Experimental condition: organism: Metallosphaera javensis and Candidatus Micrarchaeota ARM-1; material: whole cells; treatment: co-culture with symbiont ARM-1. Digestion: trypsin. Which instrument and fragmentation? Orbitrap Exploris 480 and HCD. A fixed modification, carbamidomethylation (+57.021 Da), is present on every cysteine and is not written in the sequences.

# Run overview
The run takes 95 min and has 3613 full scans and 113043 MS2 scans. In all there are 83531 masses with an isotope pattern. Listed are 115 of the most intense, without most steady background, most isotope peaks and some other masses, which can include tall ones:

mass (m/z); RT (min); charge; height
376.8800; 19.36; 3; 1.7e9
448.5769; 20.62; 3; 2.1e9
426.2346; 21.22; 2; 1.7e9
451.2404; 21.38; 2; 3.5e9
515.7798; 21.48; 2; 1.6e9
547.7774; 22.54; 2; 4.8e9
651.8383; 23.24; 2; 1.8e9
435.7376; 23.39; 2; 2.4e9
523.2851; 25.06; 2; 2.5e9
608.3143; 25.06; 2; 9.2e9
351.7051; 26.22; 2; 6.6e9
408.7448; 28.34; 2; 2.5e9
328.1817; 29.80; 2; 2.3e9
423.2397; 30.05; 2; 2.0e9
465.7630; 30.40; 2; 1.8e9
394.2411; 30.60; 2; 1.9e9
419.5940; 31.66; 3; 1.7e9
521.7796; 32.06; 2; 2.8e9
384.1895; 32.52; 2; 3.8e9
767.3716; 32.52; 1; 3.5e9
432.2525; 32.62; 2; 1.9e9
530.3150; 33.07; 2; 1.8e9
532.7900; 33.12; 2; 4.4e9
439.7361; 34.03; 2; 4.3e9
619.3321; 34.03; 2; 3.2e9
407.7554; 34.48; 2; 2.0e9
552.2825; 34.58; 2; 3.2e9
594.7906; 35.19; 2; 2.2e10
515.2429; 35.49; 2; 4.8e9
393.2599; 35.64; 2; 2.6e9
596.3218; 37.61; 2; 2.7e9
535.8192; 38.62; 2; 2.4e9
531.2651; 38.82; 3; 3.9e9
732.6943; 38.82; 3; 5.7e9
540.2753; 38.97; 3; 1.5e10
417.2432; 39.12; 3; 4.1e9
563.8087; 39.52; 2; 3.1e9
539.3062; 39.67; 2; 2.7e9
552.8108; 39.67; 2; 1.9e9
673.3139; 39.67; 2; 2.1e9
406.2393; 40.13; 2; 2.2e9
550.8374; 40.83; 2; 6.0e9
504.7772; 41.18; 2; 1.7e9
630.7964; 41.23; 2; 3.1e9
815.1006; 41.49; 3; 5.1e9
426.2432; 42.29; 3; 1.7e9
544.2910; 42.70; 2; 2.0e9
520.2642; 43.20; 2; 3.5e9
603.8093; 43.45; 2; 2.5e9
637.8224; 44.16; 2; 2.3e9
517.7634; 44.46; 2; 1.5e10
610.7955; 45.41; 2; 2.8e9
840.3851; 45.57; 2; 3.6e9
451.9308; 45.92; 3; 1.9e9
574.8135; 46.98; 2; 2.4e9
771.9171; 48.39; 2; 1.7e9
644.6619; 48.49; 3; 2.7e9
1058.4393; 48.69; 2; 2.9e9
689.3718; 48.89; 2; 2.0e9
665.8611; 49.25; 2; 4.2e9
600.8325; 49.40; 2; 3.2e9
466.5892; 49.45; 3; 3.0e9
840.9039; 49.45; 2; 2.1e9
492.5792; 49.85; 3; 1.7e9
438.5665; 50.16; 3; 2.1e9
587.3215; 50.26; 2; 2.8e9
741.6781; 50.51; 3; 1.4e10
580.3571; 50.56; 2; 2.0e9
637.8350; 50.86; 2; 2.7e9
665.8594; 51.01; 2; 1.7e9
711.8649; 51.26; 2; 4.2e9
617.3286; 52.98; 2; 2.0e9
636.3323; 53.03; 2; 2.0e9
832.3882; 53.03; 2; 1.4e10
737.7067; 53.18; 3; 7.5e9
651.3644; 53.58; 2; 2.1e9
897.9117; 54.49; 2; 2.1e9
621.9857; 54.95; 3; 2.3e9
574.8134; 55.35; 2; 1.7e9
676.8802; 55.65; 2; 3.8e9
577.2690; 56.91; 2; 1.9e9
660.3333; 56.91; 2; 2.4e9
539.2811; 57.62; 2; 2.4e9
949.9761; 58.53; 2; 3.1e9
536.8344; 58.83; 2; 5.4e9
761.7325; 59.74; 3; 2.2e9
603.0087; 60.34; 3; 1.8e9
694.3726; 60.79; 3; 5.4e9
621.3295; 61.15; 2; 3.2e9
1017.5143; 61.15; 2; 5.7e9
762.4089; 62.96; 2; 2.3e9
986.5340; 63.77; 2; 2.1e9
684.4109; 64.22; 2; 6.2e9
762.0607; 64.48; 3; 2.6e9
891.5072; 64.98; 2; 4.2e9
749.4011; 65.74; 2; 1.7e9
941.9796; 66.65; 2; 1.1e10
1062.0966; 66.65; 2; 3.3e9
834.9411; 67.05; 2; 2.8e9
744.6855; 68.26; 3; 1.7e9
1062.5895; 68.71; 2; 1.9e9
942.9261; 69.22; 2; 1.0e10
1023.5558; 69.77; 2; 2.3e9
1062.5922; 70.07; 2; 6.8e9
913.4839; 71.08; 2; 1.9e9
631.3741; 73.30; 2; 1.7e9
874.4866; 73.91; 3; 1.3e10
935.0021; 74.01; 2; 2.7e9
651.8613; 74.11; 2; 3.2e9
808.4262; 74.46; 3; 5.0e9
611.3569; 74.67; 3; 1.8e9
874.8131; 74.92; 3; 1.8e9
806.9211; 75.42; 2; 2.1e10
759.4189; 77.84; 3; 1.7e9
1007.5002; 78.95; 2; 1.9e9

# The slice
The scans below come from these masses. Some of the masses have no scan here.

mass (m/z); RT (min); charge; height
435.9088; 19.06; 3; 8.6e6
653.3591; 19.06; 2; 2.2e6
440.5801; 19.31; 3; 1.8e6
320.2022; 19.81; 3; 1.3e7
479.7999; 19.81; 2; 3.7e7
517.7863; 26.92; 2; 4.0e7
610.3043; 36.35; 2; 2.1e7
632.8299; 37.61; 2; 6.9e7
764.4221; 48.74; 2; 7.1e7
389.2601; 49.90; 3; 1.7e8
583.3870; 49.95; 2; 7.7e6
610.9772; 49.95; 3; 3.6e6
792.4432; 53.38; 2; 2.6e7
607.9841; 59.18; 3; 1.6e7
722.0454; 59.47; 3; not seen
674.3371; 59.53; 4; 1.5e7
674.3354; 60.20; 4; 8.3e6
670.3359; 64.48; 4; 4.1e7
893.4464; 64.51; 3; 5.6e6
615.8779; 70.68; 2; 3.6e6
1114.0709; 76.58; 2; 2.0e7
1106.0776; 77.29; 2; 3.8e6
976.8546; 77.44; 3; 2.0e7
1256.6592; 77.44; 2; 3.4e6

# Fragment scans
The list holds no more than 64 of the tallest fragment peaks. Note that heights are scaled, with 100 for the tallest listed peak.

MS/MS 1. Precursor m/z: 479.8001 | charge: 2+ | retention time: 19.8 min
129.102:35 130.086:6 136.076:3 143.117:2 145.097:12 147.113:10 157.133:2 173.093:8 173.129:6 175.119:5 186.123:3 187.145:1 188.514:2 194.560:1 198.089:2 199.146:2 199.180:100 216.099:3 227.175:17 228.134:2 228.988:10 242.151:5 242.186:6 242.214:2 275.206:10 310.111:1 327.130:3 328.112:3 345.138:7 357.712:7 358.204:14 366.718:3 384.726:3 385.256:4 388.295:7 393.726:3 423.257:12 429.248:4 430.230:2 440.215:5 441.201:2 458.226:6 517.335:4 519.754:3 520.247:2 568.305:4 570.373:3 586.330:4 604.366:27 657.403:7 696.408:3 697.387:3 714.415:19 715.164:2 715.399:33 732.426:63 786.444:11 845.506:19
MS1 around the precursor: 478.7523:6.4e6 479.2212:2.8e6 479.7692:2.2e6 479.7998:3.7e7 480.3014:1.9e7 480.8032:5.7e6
Sequences that fit:
1. LIQSELKK (99%)
Explained peaks:
129.102 y1-H2O
130.086 y1-NH3
147.113 y1
198.089 int QS-H2O
199.180 a2
216.099 int QS
227.175 b2
242.151 int IQ
242.186 int LK
275.206 y2
327.130 int QSE-H2O
345.138 int QSE
357.712 y6-H2O++
358.204 y6-NH3++
366.718 y6++
388.295 y3
423.257 y7++
458.226 int IQSE
517.335 y4
604.366 y5
714.415 y6-H2O
715.399 y6-NH3
732.426 y6
845.506 y7

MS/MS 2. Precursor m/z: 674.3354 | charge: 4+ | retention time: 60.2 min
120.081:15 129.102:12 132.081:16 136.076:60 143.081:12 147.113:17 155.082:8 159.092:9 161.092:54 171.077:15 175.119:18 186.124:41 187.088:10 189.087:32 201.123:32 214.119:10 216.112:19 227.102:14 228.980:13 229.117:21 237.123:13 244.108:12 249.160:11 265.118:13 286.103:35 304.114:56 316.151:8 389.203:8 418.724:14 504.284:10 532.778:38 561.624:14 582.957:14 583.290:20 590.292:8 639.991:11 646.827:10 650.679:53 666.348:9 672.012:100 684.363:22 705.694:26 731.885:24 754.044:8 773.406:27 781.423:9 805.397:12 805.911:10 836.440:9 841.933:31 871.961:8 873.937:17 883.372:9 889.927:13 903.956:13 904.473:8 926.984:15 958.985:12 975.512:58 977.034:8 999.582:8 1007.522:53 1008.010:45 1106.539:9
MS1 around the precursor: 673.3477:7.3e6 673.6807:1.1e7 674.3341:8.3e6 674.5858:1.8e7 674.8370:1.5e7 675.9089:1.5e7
Sequences that fit:
1. TSDLYTPGIHM(ox)AVLDLDKET(fo)GFAR (80%)
Explained peaks:
120.081 Imm-F
136.076 Imm-Y
155.082 int PG
161.092 a2
171.077 b2-H2O
175.119 y1
189.087 b2
265.118 int YT
286.103 b3-H2O
304.114 b3
316.151 int SDL
418.724 y7++
532.778 y9++
582.957 y15+++
583.290 y15+++ isotope
590.292 y10++
646.827 y11++
672.012 y18+++
705.694 y19+++
731.885 y13++
773.406 y14-CH4SO++
805.397 y14++
836.440 y7
841.933 y15-CH4SO++
873.937 y15++
926.984 y17-CH4SO++
958.985 y17++
975.512 y18-CH4SO++
1007.522 y18++

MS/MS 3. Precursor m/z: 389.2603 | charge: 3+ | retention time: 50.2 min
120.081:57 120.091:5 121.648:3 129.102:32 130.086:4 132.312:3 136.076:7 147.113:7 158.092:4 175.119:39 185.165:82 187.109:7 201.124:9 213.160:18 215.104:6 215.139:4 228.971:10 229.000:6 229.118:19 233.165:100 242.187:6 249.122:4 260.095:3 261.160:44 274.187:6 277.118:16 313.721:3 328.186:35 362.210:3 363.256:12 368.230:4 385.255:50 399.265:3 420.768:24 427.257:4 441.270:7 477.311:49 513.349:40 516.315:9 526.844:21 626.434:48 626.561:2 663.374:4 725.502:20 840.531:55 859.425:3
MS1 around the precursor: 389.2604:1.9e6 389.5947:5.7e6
Sequences that fit:
1. IVLDVLKPIR (70%)
2. LVLDVLKPIR (25%)
Explained peaks for the leading candidate:
158.092 y1-NH3
175.119 y1
185.165 a2
187.109 int DV-CO
201.124 int LD-CO
213.160 b2
215.104 int DV
229.118 int LD
242.187 int LK
313.721 y5++
328.186 int VLD
363.256 y6++
368.230 y3-NH3
385.255 y3
420.768 y7++
427.257 int VLDV
441.270 b4
477.311 y8++
513.349 y4
526.844 y9++
626.434 y5
725.502 y6
840.531 y7

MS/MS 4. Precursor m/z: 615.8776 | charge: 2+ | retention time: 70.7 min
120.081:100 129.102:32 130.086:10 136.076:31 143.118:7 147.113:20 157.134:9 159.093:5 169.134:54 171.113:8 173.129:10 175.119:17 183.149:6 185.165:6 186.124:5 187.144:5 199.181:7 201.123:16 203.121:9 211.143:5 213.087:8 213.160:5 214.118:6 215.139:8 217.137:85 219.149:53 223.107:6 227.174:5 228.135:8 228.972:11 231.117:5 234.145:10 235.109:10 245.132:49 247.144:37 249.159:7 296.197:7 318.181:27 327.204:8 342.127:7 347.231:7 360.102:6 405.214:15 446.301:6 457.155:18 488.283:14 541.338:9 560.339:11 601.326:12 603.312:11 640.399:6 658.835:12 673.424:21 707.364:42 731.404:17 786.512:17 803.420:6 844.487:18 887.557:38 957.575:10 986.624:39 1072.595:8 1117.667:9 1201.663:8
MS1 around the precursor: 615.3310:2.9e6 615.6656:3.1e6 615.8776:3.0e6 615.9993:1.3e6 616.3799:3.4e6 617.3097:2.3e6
Sequences that fit:
1. IMVTLLNVLSK (99%)
Explained peaks:
129.102 y1-H2O
130.086 y1-NH3
147.113 y1
217.137 a2
234.145 y2
245.132 b2
327.204 int LNV
347.231 y3
446.301 y4
560.339 y5
673.424 y6
786.512 y7
887.557 y8
986.624 y9
1117.667 y10

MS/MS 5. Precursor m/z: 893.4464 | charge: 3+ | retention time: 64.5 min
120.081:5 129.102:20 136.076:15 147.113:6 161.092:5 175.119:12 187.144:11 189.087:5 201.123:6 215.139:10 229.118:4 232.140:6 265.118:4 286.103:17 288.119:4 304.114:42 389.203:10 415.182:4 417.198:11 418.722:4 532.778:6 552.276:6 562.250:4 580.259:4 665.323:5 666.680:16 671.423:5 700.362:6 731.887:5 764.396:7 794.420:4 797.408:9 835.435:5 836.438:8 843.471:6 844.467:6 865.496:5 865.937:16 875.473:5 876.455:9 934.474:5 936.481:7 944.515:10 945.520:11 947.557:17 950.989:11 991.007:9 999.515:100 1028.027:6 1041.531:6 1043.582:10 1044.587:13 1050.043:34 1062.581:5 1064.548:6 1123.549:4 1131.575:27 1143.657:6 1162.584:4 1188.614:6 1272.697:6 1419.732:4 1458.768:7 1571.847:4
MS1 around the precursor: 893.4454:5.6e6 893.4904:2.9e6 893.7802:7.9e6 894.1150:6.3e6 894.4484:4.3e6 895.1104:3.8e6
Sequences that fit:
1. TSDLYTPGIHMAVLDLDKET(fo)GFAR (80%)
Explained peaks:
120.081 Imm-F
136.076 Imm-Y
161.092 a2
175.119 y1
189.087 b2
265.118 int YT
286.103 b3-H2O
304.114 b3
417.198 b4
418.722 y7++
532.778 y9++
562.250 b5-H2O
580.259 b5
731.887 y13++
797.408 y14++
836.438 y7
865.937 y15++
950.989 y17++
991.007 y18-NH3++
999.515 y18++
1041.531 b19-H2O++
1050.043 y19++
1064.548 y9
1131.575 y20++

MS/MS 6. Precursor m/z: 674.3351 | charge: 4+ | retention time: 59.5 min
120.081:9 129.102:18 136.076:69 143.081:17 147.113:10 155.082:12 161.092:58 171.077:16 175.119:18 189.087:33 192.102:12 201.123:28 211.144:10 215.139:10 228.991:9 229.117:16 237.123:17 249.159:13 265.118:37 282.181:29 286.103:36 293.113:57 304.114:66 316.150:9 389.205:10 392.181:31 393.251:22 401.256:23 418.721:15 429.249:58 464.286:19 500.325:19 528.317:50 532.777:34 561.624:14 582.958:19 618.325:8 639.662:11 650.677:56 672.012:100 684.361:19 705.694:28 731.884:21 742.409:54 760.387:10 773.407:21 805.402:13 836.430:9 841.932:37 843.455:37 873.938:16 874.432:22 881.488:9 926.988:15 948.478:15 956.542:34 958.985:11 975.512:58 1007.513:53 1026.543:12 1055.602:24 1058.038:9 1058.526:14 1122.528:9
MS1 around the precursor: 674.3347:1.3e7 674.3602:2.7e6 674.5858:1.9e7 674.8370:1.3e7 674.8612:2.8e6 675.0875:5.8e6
Sequences that fit:
1. TSDLYTPGIHM(ox)AVLDLDKET(fo)GFAR (80%)
Explained peaks:
120.081 Imm-F
136.076 Imm-Y
155.082 int PG
161.092 a2
171.077 b2-H2O
175.119 y1
189.087 b2
201.123 int DL-CO
229.117 int DL
237.123 int YT-CO
265.118 int YT
286.103 b3-H2O
304.114 b3
316.150 int SDL
392.181 int DLY
418.721 y7++
532.777 y9++
582.958 y15+++
639.662 y17+++
672.012 y18+++
705.694 y19+++
731.884 y13++
773.407 y14-CH4SO++
805.402 y14++
836.430 y7
841.932 y15-CH4SO++
873.938 y15++
874.432 y15++ isotope
926.988 y17-CH4SO++
948.478 b9
958.985 y17++
975.512 y18-CH4SO++
1007.513 y18++
1058.038 y19++
1058.526 b19++

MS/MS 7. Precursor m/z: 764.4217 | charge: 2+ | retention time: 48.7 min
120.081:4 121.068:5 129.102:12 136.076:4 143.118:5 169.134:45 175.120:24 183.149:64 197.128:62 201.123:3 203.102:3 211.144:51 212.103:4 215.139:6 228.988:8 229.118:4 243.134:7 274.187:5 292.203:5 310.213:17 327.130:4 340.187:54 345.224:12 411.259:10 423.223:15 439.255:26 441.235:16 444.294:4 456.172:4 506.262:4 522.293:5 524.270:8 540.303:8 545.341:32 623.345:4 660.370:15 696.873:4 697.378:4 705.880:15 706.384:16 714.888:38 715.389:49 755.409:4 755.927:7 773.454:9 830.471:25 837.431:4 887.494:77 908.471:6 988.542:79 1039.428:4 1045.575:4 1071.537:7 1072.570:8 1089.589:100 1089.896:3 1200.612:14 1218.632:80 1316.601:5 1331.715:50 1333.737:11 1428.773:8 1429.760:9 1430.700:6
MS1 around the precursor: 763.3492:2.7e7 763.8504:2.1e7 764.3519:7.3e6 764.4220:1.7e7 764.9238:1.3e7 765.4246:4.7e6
Sequences that fit:
1. VPLETTGGLDTVAVR (99%)
Explained peaks:
169.134 a2
175.120 y1
183.149 int PL-CO
197.128 b2
201.123 int TV
203.102 int TT
211.144 int PL
215.139 int LE-CO
229.118 int LD
243.134 int LE
274.187 y2
292.203 b3-H2O
310.213 b3
340.187 int PLE
345.224 y3
411.259 a4
439.255 b4
441.235 int PLET
444.294 y4
522.293 b5-H2O
540.303 b5
545.341 y5
623.345 b6-H2O
660.370 y6
705.880 y14-H2O++
706.384 y14-H2O++ isotope
714.888 y14++
715.389 y14++ isotope
773.454 y7
830.471 y8
887.494 y9
988.542 y10
1072.570 y11-NH3
1089.589 y11
1200.612 y12-H2O
1218.632 y12
1331.715 y13
1428.773 y14

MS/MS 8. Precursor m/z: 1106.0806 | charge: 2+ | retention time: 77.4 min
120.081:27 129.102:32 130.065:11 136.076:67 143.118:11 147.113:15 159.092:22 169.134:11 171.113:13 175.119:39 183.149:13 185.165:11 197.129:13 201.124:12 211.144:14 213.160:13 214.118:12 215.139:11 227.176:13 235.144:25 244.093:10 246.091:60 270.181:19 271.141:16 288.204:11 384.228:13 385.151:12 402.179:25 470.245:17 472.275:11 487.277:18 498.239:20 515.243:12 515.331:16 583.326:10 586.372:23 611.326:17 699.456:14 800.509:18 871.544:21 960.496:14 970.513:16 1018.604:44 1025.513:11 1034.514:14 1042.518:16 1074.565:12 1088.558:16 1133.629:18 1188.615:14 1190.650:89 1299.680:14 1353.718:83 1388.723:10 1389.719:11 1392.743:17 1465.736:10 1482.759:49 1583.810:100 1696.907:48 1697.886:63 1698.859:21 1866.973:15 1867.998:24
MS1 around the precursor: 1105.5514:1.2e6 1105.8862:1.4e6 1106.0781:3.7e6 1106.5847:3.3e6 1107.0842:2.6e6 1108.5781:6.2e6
Sequences that fit:
1. MNIGVLTEYGDFATLAGGIIR (99%)
Explained peaks:
120.081 Imm-F
136.076 Imm-Y
143.118 int IG-CO
171.113 int IG
175.119 y1
185.165 int VL-CO
197.129 int LT-H2O
213.160 int VL
215.139 int LT
227.176 int II
246.091 b2
270.181 int IGV
288.204 y2
498.239 b5-NH3
515.331 y5
586.372 y6
611.326 b6-NH3
699.456 y7
800.509 y8
871.544 y9
1018.604 y10
1133.629 y11
1190.650 y12
1353.718 y13
1465.736 y14-NH3
1482.759 y14
1583.810 y15
1696.907 y16

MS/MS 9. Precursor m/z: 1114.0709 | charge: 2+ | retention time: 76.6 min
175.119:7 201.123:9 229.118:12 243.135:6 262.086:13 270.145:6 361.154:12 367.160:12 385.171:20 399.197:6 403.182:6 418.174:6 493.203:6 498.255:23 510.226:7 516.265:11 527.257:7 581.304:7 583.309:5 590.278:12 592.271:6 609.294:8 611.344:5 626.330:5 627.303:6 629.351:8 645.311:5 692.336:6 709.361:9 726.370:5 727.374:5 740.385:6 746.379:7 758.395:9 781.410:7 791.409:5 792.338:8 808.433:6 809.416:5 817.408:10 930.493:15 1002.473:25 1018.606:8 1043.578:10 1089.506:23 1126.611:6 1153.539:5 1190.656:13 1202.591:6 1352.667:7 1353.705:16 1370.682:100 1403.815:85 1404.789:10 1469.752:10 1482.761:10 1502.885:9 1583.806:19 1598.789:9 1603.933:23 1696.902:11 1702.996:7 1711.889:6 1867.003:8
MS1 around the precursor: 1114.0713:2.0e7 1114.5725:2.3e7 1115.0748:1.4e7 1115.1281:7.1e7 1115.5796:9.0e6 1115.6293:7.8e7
Compared with scan 8, the neutral mass is about 15.98 Da heavier. The peaks in common include that scan's y1, y10, y12, y13, y14, y15 and y16.
Sequences that fit:
1. M(ox)NIGVLTEYGDFATLAGGIIR (90%)
Explained peaks:
175.119 y1
262.086 b2
626.330 b6-H2O
727.374 b7-H2O
1018.606 y10
1190.656 y12
1353.705 y13
1482.761 y14
1583.806 y15
1696.902 y16

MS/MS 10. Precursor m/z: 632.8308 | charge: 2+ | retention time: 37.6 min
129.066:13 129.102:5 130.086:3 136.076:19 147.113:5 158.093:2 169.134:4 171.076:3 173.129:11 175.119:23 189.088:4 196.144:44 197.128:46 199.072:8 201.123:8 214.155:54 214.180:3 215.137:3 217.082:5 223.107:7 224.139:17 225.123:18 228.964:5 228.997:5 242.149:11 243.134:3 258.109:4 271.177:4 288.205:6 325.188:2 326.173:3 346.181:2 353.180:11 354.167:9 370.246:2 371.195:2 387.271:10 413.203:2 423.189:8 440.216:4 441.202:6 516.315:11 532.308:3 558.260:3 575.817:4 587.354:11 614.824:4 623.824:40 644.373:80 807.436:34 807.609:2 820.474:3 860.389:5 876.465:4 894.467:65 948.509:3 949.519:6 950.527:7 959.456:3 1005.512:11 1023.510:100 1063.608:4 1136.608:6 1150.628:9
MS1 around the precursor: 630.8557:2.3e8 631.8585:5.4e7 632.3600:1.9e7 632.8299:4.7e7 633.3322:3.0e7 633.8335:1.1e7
Sequences that fit: none found

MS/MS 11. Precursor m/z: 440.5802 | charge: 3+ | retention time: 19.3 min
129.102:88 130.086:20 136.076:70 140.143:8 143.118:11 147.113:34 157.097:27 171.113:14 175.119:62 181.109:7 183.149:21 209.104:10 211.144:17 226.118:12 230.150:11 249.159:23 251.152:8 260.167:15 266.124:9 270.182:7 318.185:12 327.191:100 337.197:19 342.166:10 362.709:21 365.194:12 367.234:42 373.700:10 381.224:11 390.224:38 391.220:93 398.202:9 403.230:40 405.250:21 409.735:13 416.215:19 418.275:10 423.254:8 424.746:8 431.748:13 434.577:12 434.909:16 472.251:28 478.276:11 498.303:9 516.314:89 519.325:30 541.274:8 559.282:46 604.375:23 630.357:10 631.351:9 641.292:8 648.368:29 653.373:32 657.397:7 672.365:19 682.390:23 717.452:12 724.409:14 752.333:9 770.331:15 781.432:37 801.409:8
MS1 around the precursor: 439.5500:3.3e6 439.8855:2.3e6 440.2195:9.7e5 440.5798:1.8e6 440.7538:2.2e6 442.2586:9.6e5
Sequences that fit:
1. RLSDSLETTK(me)R (85%)
Explained peaks:
175.119 y1
260.167 y4++
418.275 y3
424.746 y7++
434.577 p-H2O+++
434.909 p-NH3+++
472.251 b4
519.325 y4
541.274 b5-H2O
559.282 b5
630.357 y5-H2O
648.368 y5
672.365 b6
801.409 b7

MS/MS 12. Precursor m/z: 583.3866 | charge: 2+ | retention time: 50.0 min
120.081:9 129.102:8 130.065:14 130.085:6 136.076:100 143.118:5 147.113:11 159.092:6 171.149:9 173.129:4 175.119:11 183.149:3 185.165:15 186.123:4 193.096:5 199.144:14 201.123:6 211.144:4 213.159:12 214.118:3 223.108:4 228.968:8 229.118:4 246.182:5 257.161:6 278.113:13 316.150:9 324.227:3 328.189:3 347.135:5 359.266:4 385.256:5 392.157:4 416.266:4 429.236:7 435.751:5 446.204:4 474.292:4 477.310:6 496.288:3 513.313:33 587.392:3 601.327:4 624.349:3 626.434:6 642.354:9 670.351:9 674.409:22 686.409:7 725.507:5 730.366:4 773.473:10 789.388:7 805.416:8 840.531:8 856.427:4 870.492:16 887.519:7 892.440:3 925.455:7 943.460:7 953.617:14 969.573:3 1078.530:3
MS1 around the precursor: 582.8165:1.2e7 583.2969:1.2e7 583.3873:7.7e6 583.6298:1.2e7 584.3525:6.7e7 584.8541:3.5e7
Sequences that fit:
1. IVLDVLKPIR (65%)
2. LVLDVLKPIR (25%)
Explained peaks for the leading candidate:
175.119 y1
185.165 a2
213.159 b2
385.256 y3
477.310 y8++
626.434 y5
725.507 y6
840.531 y7
953.617 y8

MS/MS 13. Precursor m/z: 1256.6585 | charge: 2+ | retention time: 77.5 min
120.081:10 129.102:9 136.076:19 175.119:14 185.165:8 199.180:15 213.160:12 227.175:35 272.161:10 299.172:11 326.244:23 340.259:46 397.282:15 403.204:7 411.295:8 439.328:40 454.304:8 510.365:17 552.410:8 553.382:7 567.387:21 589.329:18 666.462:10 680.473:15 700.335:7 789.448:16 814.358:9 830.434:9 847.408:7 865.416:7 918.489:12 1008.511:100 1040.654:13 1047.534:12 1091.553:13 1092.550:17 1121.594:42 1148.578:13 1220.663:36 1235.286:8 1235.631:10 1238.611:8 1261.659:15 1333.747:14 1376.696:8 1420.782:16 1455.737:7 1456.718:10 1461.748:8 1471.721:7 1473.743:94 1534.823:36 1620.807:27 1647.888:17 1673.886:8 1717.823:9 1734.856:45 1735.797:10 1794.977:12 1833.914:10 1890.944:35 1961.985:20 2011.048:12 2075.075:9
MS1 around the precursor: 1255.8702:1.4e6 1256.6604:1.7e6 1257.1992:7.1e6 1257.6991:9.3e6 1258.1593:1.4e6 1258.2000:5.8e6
Sequences that fit:
1. TLGMVSEFINSIVLPQGYSTSLR (99%)
Explained peaks:
120.081 Imm-F
136.076 Imm-Y
175.119 y1
272.161 b3
326.244 int IVL
403.204 b4
700.335 b7-H2O
847.408 b8-H2O
865.416 b8
1008.511 y9
1121.594 y10
1220.663 y11
1333.747 y12
1420.782 y13
1534.823 y14
1794.977 y16
2011.048 y18

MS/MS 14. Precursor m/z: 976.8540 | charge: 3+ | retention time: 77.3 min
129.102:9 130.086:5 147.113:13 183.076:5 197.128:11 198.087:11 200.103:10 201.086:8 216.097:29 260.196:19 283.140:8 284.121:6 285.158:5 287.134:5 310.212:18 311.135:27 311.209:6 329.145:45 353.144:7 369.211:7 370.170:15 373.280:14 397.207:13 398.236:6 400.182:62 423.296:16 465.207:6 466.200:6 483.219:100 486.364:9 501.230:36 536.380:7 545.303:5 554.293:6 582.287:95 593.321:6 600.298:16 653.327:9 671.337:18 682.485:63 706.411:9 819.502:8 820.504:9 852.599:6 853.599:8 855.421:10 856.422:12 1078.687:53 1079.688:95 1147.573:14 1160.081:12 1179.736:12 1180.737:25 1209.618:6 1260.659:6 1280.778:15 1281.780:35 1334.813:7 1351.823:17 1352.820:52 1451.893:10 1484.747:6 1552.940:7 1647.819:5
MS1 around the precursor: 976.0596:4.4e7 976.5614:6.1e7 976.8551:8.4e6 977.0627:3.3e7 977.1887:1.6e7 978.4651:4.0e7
Sequences that fit:
1. LGVQLVGLSVDSIYSHIAW(ox)LTDIEQR (35%)
Explained peaks:
398.236 b4
545.303 y4
1147.573 y9
1160.081 y20++
1209.618 y21++
1260.659 y10
1484.747 y12
1647.819 y13

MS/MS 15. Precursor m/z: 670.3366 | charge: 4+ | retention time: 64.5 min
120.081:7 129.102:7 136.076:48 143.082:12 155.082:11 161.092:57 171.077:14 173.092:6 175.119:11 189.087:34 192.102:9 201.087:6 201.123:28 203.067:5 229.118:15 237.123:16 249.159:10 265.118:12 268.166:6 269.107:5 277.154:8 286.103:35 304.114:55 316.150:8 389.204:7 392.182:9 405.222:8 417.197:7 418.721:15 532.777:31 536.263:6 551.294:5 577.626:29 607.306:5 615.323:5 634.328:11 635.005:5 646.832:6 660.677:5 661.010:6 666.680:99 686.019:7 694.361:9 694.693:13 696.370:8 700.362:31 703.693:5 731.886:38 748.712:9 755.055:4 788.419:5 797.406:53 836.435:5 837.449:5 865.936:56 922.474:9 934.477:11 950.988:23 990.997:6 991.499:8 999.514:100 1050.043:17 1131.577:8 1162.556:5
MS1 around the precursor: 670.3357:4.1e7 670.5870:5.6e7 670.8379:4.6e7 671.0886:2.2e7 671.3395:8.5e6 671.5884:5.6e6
Sequences that fit:
1. TSDLYTPGIHMAVLDLDKET(fo)GFAR (65%)
Explained peaks:
120.081 Imm-F
136.076 Imm-Y
155.082 int PG
161.092 a2
171.077 b2-H2O
175.119 y1
189.087 b2
201.123 int DL-CO
203.067 int SD
229.118 int DL
237.123 int YT-CO
265.118 int YT
268.166 int PGI
269.107 int HM
286.103 b3-H2O
304.114 b3
389.204 a4
392.182 int DLY
417.197 b4
418.721 y7++
532.777 y9++
577.626 y15+++
607.306 int PGIHMA
615.323 y16+++
634.328 y17+++
646.832 y11++
666.680 y18+++
696.370 y12++
700.362 y19+++
731.886 y13++
797.406 y14++
836.435 y7
865.936 y15++
922.474 y16++
950.988 y17++
990.997 y18-NH3++
991.499 y18-NH3++ isotope
999.514 y18++
1050.043 y19++
1131.577 y20++
1162.556 y10-NH3

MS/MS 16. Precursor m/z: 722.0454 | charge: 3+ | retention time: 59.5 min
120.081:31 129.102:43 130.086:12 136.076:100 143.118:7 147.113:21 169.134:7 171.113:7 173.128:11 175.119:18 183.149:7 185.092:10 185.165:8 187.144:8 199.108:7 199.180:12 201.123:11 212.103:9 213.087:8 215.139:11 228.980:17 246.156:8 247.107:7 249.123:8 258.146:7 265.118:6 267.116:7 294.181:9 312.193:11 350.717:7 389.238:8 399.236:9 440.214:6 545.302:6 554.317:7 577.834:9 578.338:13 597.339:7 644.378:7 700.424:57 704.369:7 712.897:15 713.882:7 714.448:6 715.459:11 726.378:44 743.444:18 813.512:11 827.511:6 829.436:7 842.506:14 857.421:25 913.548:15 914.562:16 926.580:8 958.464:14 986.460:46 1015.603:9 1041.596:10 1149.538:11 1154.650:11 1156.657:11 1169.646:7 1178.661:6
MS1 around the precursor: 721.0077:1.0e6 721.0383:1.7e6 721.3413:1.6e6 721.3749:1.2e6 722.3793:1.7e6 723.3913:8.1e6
Sequences that fit:
1. RLEPTEMEYTTLPTLIEK (99%)
Explained peaks:
129.102 y1-H2O
130.086 y1-NH3
136.076 Imm-Y
147.113 y1
171.113 int PT-CO
187.144 int TL-CO
199.108 int PT
215.139 int TL
247.107 int YT-H2O
258.146 y2-H2O
265.118 int YT
294.181 int TLP-H2O
312.193 int TLP
350.717 y6++
389.238 y3
399.236 b3
554.317 int PTLIE
597.339 b5
700.424 y6
726.378 b6
813.512 y7
857.421 b7
914.562 y8
958.464 a8
986.460 b8
1015.603 y9
1149.538 b9
1178.661 y10

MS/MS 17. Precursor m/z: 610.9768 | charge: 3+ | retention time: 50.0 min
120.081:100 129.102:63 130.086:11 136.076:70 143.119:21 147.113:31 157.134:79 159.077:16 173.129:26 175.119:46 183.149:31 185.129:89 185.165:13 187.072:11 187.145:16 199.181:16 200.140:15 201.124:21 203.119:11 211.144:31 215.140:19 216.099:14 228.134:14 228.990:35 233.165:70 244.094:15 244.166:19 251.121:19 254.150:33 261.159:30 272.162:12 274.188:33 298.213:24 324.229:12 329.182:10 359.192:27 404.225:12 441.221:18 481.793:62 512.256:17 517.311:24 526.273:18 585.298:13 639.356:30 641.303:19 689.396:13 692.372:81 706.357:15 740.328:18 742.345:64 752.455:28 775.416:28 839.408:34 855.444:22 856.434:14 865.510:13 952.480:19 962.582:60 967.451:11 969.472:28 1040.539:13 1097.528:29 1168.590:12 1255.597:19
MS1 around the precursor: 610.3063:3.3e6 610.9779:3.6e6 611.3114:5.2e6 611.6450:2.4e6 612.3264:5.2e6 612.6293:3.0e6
Sequences that fit:
1. ALLFMSAGANITEAHER (99%)
Explained peaks:
120.081 Imm-F
157.134 a2
175.119 y1
185.129 b2
216.099 int SAG
298.213 b3
329.182 int NIT
441.221 y3
512.256 y4
641.303 y5
742.345 y6
855.444 y7
969.472 y8
1097.528 y10
1168.590 y11
1255.597 y12

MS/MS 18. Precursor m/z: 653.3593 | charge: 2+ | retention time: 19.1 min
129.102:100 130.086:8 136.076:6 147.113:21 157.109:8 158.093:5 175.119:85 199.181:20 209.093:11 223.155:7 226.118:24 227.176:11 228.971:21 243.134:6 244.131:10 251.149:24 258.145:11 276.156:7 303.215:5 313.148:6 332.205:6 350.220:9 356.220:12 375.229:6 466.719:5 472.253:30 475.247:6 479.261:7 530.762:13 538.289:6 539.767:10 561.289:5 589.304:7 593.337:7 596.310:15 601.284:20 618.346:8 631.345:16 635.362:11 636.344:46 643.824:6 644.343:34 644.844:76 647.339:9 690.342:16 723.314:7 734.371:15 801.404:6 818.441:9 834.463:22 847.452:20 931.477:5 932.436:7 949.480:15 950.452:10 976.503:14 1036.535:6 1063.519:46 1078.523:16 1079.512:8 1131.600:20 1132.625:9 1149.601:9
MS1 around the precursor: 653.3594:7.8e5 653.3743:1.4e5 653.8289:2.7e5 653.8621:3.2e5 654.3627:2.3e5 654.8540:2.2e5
Against scan 11, this peptide measures about 14.01 Da lighter. Recurring here: that scan's b4, b7 and y1.
Sequences that fit:
1. RLSDSLETTKR (99%)
Explained peaks:
157.109 y1-H2O
158.093 y1-NH3
175.119 y1
303.215 y2
472.253 b4
475.247 y8++
644.343 p-H2O++
644.844 p-NH3++
801.404 b7
834.463 y7
931.477 y8-H2O
949.480 y8
1036.535 y9
1131.600 b10
1149.601 y10

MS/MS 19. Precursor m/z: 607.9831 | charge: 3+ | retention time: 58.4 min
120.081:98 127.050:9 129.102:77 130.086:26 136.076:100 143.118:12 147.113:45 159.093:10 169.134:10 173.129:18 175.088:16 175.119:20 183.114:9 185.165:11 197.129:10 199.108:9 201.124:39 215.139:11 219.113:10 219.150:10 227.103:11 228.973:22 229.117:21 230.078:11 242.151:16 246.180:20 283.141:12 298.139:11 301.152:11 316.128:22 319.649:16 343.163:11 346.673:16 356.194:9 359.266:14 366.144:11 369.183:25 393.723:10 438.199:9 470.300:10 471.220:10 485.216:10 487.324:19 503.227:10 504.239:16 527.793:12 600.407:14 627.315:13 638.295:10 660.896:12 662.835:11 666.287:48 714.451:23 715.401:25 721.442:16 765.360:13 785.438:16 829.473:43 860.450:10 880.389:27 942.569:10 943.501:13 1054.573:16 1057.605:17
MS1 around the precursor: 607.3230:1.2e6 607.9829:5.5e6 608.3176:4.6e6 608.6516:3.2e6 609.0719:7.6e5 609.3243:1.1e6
Sequences that fit:
1. GDKW(ox)YVDLDNIQIVK (90%)
Explained peaks:
129.102 y1-H2O
130.086 y1-NH3
136.076 Imm-Y
147.113 y1
159.093 Imm-W
246.180 y2
283.141 b3-H2O
301.152 b3
343.163 int LDN
356.194 int NIQ
359.266 y3
470.300 y4-NH3
471.220 int DNIQ
485.216 b4-H2O
487.324 y4
503.227 b4
600.407 y5
638.295 a5
666.287 b5
714.451 y6
765.360 b6
829.473 y7
880.389 b7
942.569 y8
1057.605 y9

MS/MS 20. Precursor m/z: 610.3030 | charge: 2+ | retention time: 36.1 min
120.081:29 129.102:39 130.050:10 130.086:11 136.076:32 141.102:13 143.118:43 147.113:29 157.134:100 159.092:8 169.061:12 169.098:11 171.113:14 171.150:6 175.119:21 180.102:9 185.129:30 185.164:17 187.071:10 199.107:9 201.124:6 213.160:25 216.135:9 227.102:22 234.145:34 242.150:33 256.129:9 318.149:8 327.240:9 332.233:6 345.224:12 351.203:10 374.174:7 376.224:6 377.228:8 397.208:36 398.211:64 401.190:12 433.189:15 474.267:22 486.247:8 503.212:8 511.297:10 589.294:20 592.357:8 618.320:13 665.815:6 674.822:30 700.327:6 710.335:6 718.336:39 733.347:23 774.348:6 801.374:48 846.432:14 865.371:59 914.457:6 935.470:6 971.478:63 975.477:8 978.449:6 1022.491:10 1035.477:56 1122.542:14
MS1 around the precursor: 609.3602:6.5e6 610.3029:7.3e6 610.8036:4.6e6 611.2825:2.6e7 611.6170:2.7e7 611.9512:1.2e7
Sequences that fit:
1. AIGIM(ox)EDEGLR (99%)
Explained peaks:
157.134 a2
175.119 y1
185.129 b2
242.150 b3
318.149 int GIM(ox)
345.224 y3
401.190 y7-CH4SO++
433.189 y7++
474.267 y4
589.294 y5
700.327 y6-H2O
718.336 y6
801.374 y7-CH4SO
865.371 y7
914.457 y8-CH4SO
971.478 y9-CH4SO
978.449 y8
1035.477 y9

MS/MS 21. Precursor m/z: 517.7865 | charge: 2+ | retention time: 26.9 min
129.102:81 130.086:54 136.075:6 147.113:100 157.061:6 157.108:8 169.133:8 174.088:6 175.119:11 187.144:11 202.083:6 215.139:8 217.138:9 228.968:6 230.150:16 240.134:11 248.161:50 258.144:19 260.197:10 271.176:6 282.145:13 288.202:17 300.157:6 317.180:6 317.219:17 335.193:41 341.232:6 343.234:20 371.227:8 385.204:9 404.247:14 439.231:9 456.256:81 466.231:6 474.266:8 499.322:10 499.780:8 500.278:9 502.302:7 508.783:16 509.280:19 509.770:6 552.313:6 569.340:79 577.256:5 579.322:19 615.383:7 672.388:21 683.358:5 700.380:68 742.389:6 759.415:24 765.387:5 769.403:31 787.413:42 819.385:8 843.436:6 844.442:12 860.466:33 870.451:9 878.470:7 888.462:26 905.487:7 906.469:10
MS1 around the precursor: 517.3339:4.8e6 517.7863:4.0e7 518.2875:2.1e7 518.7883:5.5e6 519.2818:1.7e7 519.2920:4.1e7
Sequences that fit:
1. RIADLMSTK (99%)
Explained peaks:
129.102 y1-H2O
130.086 y1-NH3
147.113 y1
230.150 y2-H2O
248.161 y2
300.157 int IAD
317.180 y3-H2O
335.193 y3
341.232 b3
385.204 b7-H2O++
439.231 b4-NH3
456.256 b4
466.231 y4
508.783 p-H2O++
552.313 b5-NH3
569.340 b5
579.322 y5
672.388 a6
683.358 b6-NH3
700.380 b6
759.415 a7
765.387 y7
769.403 b7-H2O
787.413 b7
860.466 a8
870.451 b8-H2O
878.470 y8
888.462 b8

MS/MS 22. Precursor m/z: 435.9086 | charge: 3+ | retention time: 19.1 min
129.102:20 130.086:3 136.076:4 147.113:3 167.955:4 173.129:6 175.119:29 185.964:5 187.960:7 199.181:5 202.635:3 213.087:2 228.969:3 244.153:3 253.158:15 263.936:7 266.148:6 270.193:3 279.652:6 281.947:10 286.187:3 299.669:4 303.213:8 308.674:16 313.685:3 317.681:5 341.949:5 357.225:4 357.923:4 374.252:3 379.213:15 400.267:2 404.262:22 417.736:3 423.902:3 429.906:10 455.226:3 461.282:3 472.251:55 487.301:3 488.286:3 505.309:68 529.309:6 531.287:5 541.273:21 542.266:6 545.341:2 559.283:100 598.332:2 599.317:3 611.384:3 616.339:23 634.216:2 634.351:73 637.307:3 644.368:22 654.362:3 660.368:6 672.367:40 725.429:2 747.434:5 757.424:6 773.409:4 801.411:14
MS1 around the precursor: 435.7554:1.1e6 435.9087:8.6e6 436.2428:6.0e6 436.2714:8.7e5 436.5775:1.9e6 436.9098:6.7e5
The same neutral mass as scan 18, at another charge and at about the same time. The peaks in common include scan 18's b4, b7, y1 and y2.
Sequences that fit:
1. RLSDSLETTKR (99%)
Explained peaks:
175.119 y1
202.635 y3++
244.153 y4-H2O++
253.158 y4++
270.193 b2
286.187 y2-NH3
303.213 y2
308.674 y5-H2O++
317.681 y5++
357.225 b3
404.262 y3
417.736 y7++
429.906 p-H2O+++
455.226 b4-NH3
472.251 b4
487.301 y4-H2O
488.286 y4-NH3
505.309 y4
531.287 a5
541.273 b5-H2O
559.283 b5
616.339 y5-H2O
634.351 y5
644.368 a6
654.362 b6-H2O
672.367 b6
747.434 y6
801.411 b7

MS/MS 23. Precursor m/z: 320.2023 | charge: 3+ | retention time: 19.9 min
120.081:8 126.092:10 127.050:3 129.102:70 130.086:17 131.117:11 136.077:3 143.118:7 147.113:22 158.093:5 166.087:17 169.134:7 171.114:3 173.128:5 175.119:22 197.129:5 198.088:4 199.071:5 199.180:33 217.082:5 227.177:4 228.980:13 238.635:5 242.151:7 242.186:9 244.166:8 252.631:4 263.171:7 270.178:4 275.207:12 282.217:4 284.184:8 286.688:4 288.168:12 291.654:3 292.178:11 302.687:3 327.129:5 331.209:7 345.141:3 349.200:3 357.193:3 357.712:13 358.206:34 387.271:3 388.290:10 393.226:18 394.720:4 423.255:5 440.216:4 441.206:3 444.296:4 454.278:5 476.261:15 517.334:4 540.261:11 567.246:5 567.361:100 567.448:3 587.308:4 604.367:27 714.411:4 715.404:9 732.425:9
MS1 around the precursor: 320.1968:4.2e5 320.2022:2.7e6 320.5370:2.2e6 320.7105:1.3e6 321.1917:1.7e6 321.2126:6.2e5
Same neutral mass as scan 1, at another charge and at about the same time. Recurring here: scan 1's b2, y1, y2, y3, y4, y5, y6 and y7++.
Sequences that fit:
1. LIQSELKK (99%)
Explained peaks:
129.102 y1-H2O
130.086 y1-NH3
147.113 y1
199.180 a2
227.177 b2
275.207 y2
302.687 y5++
327.129 int QSE-H2O
345.141 int QSE
357.712 y6-H2O++
358.206 y6-NH3++
388.290 y3
423.255 y7++
517.334 y4
604.367 y5
714.411 y6-H2O
715.404 y6-NH3
732.425 y6

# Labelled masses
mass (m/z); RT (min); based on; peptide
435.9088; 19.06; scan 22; RLSDSLETTKR
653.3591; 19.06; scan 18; RLSDSLETTKR
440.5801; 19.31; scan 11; RLSDSLETTK(me)R
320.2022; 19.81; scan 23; LIQSELKK
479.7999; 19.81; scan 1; LIQSELKK
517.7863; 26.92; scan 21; RIADLMSTK
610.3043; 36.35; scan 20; AIGIM(ox)EDEGLR
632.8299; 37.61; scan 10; unknown
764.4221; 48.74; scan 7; VPLETTGGLDTVAVR
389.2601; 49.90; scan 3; IVLDVLKPIR (I or L uncertain)
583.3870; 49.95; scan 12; IVLDVLKPIR (I or L uncertain)
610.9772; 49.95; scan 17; ALLFMSAGANITEAHER
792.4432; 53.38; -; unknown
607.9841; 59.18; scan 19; GDKW(ox)YVDLDNIQIVK
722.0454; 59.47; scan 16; RLEPTEMEYTTLPTLIEK
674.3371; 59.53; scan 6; TSDLYTPGIHM(ox)AVLDLDKET(fo)GFAR (uncertain)
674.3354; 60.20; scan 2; TSDLYTPGIHM(ox)AVLDLDKET(fo)GFAR (uncertain)
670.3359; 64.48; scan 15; TSDLYTPGIHMAVLDLDKET(fo)GFAR (uncertain)
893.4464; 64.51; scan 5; TSDLYTPGIHMAVLDLDKET(fo)GFAR (uncertain)
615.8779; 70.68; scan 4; IMVTLLNVLSK
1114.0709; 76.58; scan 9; M(ox)NIGVLTEYGDFATLAGGIIR
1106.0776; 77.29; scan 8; MNIGVLTEYGDFATLAGGIIR
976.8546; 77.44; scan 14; LGVQLVGLSVDSIYSHIAW(ox)LTDIEQR (only a guess)
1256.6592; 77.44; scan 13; TLGMVSEFINSIVLPQGYSTSLR